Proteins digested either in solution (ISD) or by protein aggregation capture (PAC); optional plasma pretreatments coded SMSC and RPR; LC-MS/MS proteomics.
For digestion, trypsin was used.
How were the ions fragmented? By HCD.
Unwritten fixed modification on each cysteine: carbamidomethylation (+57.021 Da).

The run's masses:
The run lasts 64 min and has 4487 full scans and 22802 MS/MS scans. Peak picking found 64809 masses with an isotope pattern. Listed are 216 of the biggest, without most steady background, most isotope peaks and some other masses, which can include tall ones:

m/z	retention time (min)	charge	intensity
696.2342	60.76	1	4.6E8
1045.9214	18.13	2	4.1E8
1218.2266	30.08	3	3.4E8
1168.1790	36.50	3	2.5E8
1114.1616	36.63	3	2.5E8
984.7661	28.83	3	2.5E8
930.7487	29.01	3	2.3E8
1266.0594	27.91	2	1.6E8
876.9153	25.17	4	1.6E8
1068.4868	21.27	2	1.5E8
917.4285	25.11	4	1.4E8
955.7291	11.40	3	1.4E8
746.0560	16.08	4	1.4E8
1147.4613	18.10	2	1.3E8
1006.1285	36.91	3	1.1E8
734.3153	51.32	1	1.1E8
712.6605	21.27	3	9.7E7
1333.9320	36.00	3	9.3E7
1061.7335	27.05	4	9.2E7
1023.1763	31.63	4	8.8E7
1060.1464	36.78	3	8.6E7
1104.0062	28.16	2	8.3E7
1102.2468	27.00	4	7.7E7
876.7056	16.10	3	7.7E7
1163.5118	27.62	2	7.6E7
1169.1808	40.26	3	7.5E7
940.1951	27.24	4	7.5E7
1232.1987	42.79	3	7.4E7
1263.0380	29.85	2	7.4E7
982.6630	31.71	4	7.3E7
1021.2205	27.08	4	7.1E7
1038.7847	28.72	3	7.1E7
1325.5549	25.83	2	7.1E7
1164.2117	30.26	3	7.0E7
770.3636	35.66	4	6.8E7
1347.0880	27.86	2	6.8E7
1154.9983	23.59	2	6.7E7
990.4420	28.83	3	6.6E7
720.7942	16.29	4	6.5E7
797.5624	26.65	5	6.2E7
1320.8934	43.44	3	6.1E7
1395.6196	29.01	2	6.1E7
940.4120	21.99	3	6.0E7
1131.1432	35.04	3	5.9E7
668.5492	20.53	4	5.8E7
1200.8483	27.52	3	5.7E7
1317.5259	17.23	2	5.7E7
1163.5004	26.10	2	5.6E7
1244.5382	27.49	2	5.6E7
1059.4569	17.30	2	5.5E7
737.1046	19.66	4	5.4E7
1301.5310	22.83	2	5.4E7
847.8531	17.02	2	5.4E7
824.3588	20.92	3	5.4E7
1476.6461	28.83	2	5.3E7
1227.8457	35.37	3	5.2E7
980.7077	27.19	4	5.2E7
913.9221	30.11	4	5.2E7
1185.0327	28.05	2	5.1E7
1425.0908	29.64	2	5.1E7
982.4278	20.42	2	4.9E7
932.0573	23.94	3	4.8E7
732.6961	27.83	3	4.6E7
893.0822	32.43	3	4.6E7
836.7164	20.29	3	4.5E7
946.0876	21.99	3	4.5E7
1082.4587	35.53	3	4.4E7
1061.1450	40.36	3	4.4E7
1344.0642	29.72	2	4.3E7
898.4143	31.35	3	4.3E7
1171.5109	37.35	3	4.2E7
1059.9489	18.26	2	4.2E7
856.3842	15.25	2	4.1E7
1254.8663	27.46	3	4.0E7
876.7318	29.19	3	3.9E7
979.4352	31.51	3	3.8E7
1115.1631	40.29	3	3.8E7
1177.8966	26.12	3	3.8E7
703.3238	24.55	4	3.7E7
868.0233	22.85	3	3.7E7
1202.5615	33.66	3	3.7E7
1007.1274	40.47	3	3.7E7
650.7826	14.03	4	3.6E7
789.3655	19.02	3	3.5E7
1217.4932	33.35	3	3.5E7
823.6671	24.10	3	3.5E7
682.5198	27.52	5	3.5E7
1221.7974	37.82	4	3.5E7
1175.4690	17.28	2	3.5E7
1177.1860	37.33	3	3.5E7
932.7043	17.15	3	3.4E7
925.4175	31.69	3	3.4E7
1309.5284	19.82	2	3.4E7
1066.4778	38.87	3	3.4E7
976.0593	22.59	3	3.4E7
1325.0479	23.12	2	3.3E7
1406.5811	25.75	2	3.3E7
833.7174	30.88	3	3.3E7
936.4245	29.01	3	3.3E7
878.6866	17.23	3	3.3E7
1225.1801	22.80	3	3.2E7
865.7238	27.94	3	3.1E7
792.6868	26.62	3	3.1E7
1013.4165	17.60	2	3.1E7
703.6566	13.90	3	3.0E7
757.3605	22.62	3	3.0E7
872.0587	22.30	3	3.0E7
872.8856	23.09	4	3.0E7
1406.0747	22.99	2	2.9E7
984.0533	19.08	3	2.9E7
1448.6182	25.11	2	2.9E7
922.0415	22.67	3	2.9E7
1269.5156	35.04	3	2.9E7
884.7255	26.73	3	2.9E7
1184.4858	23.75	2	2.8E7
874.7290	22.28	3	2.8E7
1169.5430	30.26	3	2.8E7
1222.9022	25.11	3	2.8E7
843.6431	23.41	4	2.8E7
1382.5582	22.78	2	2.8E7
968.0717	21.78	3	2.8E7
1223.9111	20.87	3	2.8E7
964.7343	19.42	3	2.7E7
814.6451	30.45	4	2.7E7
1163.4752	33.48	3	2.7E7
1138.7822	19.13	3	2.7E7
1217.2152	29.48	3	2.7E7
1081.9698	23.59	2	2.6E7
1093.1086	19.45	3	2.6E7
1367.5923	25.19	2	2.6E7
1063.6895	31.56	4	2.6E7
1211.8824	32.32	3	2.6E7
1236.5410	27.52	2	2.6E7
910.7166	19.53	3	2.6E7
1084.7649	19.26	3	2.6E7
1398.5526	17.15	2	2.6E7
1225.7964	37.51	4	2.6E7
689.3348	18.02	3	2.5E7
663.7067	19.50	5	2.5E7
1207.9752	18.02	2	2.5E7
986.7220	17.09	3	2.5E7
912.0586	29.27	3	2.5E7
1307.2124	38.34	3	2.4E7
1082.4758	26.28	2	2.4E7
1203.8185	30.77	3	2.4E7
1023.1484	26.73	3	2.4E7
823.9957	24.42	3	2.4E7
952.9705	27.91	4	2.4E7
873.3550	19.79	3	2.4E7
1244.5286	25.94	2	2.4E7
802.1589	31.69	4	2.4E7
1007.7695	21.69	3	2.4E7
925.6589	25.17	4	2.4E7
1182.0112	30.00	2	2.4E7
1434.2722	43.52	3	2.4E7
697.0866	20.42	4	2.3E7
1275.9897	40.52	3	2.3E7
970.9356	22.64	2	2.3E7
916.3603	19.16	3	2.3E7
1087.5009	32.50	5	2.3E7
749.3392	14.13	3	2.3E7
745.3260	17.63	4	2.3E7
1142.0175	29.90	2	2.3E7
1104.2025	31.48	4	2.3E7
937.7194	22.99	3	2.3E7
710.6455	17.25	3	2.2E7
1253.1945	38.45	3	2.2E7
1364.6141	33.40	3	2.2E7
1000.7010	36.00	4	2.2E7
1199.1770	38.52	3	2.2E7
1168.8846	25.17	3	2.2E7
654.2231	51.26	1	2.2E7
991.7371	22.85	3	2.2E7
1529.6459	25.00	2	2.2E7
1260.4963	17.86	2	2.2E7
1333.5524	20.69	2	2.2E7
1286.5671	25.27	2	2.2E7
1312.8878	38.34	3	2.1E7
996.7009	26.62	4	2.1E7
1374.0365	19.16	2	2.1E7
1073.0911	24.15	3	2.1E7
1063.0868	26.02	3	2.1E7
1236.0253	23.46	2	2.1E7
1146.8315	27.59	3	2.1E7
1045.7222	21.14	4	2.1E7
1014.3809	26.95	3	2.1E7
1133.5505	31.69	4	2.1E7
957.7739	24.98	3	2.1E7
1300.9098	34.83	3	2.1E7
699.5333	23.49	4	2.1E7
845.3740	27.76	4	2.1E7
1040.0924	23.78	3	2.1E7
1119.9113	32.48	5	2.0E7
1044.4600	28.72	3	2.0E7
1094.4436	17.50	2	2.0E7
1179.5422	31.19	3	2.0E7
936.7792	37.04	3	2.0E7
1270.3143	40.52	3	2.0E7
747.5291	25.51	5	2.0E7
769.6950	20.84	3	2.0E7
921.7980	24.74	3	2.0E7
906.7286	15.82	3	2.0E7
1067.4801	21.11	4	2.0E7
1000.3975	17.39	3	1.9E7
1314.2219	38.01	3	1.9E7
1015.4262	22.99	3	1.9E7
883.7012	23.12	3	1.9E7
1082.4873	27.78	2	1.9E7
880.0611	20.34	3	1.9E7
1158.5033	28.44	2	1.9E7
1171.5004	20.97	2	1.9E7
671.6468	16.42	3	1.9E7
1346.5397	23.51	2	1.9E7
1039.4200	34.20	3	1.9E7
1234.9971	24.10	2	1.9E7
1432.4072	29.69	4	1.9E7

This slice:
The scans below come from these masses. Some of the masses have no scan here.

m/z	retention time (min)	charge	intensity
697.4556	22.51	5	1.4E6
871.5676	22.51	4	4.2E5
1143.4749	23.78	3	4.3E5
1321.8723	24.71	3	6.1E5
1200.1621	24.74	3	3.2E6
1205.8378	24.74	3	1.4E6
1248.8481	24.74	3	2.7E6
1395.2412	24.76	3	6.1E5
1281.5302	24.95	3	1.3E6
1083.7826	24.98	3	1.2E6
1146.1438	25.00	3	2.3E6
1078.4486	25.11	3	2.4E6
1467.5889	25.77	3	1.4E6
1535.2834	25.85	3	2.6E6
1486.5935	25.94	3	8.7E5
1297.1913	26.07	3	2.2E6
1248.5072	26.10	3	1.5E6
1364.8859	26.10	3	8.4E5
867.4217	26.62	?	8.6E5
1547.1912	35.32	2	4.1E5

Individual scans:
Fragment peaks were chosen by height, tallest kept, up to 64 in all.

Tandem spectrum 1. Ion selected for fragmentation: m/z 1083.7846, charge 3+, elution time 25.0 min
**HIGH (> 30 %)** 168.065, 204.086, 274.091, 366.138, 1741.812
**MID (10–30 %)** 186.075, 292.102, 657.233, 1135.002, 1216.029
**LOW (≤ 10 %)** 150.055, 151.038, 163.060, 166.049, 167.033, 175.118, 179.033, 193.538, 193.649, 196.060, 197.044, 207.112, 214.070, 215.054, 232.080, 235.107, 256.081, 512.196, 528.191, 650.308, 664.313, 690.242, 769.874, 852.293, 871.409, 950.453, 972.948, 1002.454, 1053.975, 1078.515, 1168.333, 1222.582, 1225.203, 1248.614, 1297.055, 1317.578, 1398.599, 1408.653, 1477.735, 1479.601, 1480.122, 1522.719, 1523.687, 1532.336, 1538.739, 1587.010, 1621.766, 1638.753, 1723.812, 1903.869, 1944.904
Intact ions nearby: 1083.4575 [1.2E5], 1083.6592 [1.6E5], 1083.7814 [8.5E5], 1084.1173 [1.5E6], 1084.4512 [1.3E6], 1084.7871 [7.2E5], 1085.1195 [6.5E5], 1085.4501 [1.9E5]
Fragment ions:
175.118,y1 +R
235.107,b2 +AY
664.313,b6
207.112,a2
168.065,ox HexNAc-2H2O
186.075,ox HexNAc-H2O
204.086,ox HexNAc
274.091,ox NeuAc-H2O
292.102,ox NeuAc
366.138,ox HexHexNAc
528.191,ox Hex2HexNAc
657.233,ox HexHexNAcNeuAc
769.874,Y0 2+
871.409,Y1 2+
972.948,Y2 2+
1053.975,Y3 2+
1135.002,Y4 2+
1216.029,Y5 2+
1538.739,Y0
1741.812,Y1
1944.904,Y2
Peptide call: AYVCGIQNSVSANR, glycosylated (about 1711 Da of glycan, composition uncertain) - high

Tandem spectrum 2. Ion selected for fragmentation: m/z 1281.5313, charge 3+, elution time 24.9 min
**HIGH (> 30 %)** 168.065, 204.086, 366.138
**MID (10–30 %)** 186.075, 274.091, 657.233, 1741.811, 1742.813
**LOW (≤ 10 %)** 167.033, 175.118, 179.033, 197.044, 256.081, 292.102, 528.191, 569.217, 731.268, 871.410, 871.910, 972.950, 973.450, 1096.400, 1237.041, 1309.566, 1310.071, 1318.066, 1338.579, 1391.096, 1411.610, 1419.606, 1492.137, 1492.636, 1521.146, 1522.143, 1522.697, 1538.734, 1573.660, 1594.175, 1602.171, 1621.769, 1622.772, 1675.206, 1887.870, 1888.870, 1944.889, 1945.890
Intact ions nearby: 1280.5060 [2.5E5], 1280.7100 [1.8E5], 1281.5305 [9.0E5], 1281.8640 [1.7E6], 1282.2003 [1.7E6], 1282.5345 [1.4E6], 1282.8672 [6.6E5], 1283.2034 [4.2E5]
Fragment ions: -
Peptide call: unknown

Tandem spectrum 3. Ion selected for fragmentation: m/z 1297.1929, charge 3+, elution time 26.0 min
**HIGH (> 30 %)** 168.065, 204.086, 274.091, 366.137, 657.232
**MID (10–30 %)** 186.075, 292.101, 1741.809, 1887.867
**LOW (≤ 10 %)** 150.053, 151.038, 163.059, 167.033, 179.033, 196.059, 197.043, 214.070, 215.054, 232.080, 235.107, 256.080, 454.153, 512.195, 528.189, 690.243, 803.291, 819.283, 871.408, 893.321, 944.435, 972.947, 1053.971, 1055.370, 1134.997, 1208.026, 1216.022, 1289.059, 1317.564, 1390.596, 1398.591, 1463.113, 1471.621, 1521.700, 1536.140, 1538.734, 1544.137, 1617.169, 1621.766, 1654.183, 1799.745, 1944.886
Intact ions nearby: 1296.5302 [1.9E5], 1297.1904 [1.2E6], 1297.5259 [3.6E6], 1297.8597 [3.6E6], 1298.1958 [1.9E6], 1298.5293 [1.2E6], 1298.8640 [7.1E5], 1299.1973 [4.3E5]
Fragment ions: -
Peptide call: unknown

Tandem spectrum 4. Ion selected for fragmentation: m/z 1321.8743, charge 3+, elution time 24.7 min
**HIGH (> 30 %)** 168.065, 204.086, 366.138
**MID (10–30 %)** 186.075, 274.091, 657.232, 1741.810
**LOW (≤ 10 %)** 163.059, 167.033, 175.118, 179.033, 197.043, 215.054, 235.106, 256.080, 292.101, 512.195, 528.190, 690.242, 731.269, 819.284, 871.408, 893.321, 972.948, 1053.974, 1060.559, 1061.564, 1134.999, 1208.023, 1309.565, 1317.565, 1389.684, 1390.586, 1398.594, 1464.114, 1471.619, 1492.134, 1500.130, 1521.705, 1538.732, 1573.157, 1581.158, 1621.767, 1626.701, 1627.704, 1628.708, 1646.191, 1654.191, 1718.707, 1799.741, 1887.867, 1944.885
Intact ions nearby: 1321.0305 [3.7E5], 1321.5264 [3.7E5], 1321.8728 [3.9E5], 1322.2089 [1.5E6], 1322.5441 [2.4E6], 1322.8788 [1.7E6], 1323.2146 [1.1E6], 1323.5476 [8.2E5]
Fragment ions: -
Peptide call: unassigned

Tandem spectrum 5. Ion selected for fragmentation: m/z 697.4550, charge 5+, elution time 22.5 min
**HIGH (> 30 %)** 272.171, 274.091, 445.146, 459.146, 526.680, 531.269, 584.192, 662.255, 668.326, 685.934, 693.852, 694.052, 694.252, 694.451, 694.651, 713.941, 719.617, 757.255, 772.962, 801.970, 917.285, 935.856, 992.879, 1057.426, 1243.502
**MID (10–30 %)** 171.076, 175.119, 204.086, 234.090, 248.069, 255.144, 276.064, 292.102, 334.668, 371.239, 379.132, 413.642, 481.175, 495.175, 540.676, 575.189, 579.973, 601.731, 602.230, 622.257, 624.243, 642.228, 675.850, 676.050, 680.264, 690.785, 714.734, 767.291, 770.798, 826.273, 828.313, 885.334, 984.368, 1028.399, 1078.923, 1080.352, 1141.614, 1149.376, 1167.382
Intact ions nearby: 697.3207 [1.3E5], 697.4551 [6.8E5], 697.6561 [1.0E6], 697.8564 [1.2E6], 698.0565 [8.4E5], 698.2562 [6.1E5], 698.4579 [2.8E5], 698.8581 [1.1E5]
Fragment ions:
175.119,y1 +R
272.171,y2 +P
371.239,y3 +V
531.269,y4 +C
668.326,y5 +H
334.668,y5 2+
1057.426,y8 +CND
1243.502,y9 +W
622.257,y9 2+
690.785,y10 2+ +H
770.798,y11 2+ +C
828.313,y12 2+ +D
885.334,y13 2+ +N
935.856,y14 2+ +T
624.243,y14 3+
992.879,y15 2+ +N
662.255,y15 3+
1028.399,y16 2+ +A
685.934,y16 3+
1078.923,y17 2+ +T
719.617,y17 3+
772.962,y18 3+ +C
801.970,y19 3+ +S
276.064,b2 +CD
642.228,b5 +QHT
757.255,b6 +D
379.132,b6 2+
917.285,b7 +C
459.146,b7 2+
1080.352,b8 +Y
540.676,b8 2+
1167.382,b9 +S
584.192,b9 2+
714.734,b11 2+ +CT
255.144,y2-NH3
984.368,y15-NH3 2+
1149.376,b9-H2O
575.189,b9-H2O 2+
248.069,a2
693.852,parent-H2O 5+
694.052,parent-NH3 5+
694.252,parent-NH3 5+ isotope
694.451,parent-NH3 5+ 2nd isotope
694.651,parent-NH3 5+ 3rd isotope
Peptide call: CDQHTDCYSCTANTNDCHWCNDHCVPR - very high

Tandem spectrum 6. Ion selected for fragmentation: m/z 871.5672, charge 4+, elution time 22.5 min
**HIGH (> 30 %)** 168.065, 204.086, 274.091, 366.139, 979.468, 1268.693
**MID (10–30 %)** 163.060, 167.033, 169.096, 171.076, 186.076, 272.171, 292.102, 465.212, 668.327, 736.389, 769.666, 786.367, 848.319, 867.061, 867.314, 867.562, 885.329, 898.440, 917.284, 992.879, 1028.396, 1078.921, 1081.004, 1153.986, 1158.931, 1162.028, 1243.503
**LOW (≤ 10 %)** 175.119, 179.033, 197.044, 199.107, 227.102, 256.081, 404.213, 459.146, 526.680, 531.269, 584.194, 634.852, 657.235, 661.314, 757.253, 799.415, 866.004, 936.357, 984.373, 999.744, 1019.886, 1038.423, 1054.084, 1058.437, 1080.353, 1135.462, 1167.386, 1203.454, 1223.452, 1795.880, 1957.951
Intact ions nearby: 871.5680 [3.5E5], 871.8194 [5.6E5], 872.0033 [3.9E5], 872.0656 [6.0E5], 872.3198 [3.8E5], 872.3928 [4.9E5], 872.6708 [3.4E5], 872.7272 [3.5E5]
The same neutral mass as scan 5, in a different charge state and at about the same time. Recurring here: that scan's y2, y4, y5, y9, y13 2+, y15 2+, y16 2+ and y17 2+.
Fragment ions:
175.119,y1 +R
272.171,y2 +P
531.269,y4 +CV
668.327,y5 +H
1243.503,y9
885.329,y13 2+
992.879,y15 2+ +NT
1028.396,y16 2+ +A
1078.921,y17 2+ +T
1158.931,y18 2+ +C
757.253,b6
917.284,b7 +C
459.146,b7 2+
1080.353,b8 +Y
1167.386,b9 +S
584.194,b9 2+
984.373,y15-NH3 2+
1019.886,y16-NH3 2+
867.061,parent-H2O 4+
867.314,parent-NH3 4+
867.562,parent-NH3 4+ isotope
Peptide call: CDQHTDCYSCTANTNDCHWCNDHCVPR - very high

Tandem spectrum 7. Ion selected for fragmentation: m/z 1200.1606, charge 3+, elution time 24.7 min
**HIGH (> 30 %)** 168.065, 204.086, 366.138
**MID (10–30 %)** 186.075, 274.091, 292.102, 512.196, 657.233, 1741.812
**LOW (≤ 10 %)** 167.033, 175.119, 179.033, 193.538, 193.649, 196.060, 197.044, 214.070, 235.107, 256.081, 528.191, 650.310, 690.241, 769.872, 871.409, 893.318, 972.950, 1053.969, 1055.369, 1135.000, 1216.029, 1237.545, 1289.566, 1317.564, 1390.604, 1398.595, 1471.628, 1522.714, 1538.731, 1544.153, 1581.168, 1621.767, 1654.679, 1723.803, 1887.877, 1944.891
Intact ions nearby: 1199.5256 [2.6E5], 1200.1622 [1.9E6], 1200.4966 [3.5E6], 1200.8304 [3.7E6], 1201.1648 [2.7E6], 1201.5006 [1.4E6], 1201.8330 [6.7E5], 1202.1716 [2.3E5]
Fragment ions: -
Peptide call: none found

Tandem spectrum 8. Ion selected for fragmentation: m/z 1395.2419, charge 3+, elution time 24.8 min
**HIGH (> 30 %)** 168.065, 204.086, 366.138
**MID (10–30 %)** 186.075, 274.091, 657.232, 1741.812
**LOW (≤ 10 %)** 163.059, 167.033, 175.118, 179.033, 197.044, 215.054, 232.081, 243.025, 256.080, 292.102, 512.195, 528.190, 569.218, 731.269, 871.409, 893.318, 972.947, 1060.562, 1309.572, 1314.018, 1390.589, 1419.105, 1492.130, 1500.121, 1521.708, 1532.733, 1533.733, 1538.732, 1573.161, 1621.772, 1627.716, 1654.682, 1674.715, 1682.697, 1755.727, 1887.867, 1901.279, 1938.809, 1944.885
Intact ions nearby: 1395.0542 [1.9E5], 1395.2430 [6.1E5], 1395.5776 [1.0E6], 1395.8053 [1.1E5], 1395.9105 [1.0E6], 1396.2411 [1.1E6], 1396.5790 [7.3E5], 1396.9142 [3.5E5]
Fragment ions: -
Peptide call: none found

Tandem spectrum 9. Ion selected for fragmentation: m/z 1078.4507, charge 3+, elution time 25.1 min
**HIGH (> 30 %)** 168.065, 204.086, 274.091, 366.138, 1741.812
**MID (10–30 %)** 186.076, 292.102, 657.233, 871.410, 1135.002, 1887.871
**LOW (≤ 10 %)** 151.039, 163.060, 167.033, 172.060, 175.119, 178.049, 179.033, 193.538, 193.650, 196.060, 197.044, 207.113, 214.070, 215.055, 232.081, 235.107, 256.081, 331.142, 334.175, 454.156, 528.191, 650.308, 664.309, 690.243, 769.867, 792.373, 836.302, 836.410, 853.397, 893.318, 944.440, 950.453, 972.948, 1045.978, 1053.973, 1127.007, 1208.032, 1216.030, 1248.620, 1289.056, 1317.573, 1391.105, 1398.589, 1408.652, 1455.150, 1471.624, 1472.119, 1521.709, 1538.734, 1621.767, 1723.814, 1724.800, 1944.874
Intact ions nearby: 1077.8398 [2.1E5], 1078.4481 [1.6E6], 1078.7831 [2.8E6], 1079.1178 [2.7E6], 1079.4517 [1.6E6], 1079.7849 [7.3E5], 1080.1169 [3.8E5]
Fragment ions:
175.119,y1 +R
235.107,b2 +AY
334.175,b3 +V
664.309,b6 +CGI
792.373,b7 +Q
207.113,a2
168.065,ox HexNAc-2H2O
186.076,ox HexNAc-H2O
204.086,ox HexNAc
274.091,ox NeuAc-H2O
292.102,ox NeuAc
366.138,ox HexHexNAc
528.191,ox Hex2HexNAc
657.233,ox HexHexNAcNeuAc
769.867,Y0 2+
871.410,Y1 2+
944.440,Y1+Fuc 2+
972.948,Y2 2+
1045.978,Y2+Fuc 2+
1053.973,Y3 2+
1135.002,Y4 2+
1216.030,Y5 2+
1538.734,Y0
1741.812,Y1
1887.871,Y1+Fuc
1944.874,Y2
331.142,CGI internal
Peptide call: AYVCGIQNSVSAN(HexNAc3Hex4Fuc1NeuAc1)R - high

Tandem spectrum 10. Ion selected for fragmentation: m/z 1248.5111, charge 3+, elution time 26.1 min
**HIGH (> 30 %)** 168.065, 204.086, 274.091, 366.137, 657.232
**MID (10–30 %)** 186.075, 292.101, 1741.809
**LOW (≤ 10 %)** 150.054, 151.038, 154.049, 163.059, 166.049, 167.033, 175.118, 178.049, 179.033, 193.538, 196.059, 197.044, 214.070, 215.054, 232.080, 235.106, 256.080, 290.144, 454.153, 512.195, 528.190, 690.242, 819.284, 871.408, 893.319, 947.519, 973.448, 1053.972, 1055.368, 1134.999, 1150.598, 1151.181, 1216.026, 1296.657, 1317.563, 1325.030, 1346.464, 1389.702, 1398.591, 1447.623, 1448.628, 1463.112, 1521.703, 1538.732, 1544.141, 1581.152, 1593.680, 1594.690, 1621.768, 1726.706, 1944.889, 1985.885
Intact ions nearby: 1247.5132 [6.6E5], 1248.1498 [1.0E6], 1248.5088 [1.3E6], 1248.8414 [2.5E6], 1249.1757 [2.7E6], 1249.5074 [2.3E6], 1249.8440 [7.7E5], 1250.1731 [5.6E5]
Fragment ions: -
Peptide call: no peptide assigned

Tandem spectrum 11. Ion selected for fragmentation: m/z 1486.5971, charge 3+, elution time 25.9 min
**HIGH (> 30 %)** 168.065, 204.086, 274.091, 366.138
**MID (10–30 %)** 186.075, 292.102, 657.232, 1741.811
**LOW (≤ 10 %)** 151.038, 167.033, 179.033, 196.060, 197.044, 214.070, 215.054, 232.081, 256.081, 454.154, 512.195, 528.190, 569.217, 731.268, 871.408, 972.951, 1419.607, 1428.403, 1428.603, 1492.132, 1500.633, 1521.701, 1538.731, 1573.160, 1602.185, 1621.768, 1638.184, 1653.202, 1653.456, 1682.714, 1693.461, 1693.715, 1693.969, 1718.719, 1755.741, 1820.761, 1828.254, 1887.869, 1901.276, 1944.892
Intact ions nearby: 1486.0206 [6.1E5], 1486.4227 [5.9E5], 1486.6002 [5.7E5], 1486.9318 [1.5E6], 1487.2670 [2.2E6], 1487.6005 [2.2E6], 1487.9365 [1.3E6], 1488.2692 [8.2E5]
Fragment ions: -
Peptide call: no reliable match

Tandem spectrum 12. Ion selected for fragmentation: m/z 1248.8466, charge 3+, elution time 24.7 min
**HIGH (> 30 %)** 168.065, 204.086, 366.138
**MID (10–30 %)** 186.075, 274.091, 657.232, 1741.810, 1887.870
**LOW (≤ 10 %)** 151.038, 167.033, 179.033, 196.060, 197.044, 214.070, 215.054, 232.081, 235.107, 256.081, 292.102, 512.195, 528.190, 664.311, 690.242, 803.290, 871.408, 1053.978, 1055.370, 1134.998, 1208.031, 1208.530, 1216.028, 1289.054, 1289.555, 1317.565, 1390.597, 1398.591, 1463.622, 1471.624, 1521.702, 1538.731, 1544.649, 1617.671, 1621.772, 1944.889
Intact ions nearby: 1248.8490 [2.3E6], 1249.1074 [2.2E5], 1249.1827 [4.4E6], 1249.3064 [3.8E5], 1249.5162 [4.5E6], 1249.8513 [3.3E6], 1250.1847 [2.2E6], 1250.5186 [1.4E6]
Fragment ions: -
Peptide call: unassigned

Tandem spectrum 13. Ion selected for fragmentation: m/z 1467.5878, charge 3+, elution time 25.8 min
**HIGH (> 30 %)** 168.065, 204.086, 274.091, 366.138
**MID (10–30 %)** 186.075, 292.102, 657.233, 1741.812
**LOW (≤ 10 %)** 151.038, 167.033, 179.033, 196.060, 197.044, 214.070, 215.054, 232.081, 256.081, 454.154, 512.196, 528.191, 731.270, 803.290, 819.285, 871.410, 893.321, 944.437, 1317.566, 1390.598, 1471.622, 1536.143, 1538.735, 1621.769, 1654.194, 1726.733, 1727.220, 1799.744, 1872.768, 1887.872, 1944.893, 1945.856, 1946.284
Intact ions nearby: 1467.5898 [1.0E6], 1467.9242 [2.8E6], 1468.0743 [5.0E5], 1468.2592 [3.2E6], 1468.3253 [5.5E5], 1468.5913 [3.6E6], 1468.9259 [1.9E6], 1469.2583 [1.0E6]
Fragment ions: -
Peptide call: no peptide assigned

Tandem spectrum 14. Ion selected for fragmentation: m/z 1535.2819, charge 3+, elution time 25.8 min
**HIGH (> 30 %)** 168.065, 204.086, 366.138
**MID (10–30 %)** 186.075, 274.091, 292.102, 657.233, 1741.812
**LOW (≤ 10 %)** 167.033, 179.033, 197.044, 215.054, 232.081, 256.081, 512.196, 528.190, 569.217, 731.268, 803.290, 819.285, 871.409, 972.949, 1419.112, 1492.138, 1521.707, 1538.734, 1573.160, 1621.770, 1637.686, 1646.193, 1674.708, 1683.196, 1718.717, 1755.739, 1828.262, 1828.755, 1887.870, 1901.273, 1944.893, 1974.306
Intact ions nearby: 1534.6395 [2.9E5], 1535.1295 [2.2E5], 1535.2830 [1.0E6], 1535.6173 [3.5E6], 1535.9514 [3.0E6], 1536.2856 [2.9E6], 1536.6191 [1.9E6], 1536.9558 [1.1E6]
Fragment ions: -
Peptide call: no reliable match

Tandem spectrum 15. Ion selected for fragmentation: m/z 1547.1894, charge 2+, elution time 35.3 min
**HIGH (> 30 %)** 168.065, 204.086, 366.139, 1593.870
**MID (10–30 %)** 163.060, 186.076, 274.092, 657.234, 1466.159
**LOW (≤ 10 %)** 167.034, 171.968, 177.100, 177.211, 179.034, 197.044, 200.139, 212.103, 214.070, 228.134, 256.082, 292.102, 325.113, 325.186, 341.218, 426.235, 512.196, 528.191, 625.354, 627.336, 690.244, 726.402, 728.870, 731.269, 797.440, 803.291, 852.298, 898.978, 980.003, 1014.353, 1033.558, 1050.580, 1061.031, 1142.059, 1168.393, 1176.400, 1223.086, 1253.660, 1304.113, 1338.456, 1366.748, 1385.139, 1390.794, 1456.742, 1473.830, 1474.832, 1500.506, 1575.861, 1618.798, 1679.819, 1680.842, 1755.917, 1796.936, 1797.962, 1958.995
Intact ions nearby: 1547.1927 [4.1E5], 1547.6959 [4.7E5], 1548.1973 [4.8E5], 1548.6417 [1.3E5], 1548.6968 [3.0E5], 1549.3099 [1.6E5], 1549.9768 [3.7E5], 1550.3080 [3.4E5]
Fragment ions:
625.354,y5
726.402,y6 +T
1050.580,y9 +PNI
228.134,b2 +NI
341.218,b3 +L
1033.558,y9-NH3
200.139,a2
168.065,ox HexNAc-2H2O
186.076,ox HexNAc-H2O
204.086,ox HexNAc
366.139,ox HexHexNAc
528.191,ox Hex2HexNAc
797.440,Y1 2+
898.978,Y2 2+
980.003,Y3 2+
1061.031,Y4 2+
1142.059,Y5 2+
1390.794,Y0
1593.870,Y1
1796.936,Y2
1958.995,Y3
212.103,PN internal
325.186,LPN internal
426.235,PNIT internal
Peptide call: NILPNITTTYLK with an N-glycan of about 1703 Da, composition not settled - high

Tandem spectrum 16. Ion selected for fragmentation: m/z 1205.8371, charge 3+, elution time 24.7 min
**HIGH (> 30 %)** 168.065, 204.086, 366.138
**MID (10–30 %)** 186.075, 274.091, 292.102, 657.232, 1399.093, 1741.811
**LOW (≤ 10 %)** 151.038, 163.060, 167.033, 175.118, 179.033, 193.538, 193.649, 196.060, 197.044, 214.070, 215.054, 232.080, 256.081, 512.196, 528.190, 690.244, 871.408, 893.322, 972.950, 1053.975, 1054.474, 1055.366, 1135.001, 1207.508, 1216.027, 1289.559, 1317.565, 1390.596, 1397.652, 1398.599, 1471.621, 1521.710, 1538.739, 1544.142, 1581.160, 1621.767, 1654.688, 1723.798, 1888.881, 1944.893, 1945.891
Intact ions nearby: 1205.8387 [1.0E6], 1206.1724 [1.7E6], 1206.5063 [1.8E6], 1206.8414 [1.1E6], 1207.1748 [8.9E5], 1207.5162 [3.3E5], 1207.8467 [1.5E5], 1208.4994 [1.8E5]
Fragment ions: -
Peptide call: no peptide assigned

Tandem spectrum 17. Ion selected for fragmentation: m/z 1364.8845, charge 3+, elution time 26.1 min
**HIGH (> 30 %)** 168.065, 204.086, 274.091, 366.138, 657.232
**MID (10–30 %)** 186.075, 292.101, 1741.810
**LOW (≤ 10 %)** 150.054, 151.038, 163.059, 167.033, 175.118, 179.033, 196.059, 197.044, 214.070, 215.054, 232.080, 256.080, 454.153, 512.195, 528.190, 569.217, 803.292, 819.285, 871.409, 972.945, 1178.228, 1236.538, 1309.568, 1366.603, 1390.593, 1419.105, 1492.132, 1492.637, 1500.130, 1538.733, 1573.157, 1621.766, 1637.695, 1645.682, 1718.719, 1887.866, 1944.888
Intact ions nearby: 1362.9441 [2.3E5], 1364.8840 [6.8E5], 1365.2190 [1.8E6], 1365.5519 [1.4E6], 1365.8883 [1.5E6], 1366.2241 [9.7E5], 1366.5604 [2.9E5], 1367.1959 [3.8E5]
Fragment ions: -
Peptide call: no reliable match

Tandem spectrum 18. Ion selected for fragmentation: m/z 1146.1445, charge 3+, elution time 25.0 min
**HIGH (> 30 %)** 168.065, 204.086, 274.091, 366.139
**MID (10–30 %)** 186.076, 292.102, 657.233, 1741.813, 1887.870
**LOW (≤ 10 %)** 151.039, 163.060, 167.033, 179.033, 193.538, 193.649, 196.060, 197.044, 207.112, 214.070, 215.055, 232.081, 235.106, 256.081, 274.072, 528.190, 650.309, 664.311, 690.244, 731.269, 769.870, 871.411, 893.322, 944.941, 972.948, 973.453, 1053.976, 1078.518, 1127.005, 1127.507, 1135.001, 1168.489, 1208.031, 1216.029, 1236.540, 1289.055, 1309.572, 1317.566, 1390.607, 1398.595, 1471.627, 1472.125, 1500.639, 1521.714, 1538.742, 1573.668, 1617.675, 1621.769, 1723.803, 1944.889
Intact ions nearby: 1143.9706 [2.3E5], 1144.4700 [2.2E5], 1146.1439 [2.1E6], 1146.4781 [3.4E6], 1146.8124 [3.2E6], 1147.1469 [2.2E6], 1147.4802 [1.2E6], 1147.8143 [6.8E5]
Fragment ions: -
Peptide call: no confident match

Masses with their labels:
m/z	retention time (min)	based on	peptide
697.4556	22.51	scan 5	CDQHTDCYSCTANTNDCHWCNDHCVPR
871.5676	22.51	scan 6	CDQHTDCYSCTANTNDCHWCNDHCVPR
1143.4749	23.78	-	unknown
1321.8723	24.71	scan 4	unknown
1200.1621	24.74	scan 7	unknown
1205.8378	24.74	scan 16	unknown
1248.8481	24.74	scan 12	unknown
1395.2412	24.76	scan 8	unknown
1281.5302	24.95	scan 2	unknown
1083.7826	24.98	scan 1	AYVCGIQNSVSANR plus an N-glycan near 1711 Da; its composition is open
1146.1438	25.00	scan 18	unknown
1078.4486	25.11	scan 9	AYVCGIQNSVSAN(HexNAc3Hex4Fuc1NeuAc1)R
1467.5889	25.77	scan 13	unknown
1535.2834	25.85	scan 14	unknown
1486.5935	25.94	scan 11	unknown
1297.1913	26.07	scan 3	unknown
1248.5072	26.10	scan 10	unknown
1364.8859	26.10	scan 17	unknown
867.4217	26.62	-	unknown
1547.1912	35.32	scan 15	NILPNITTTYLK, glycosylated (about 1703 Da of glycan, composition uncertain)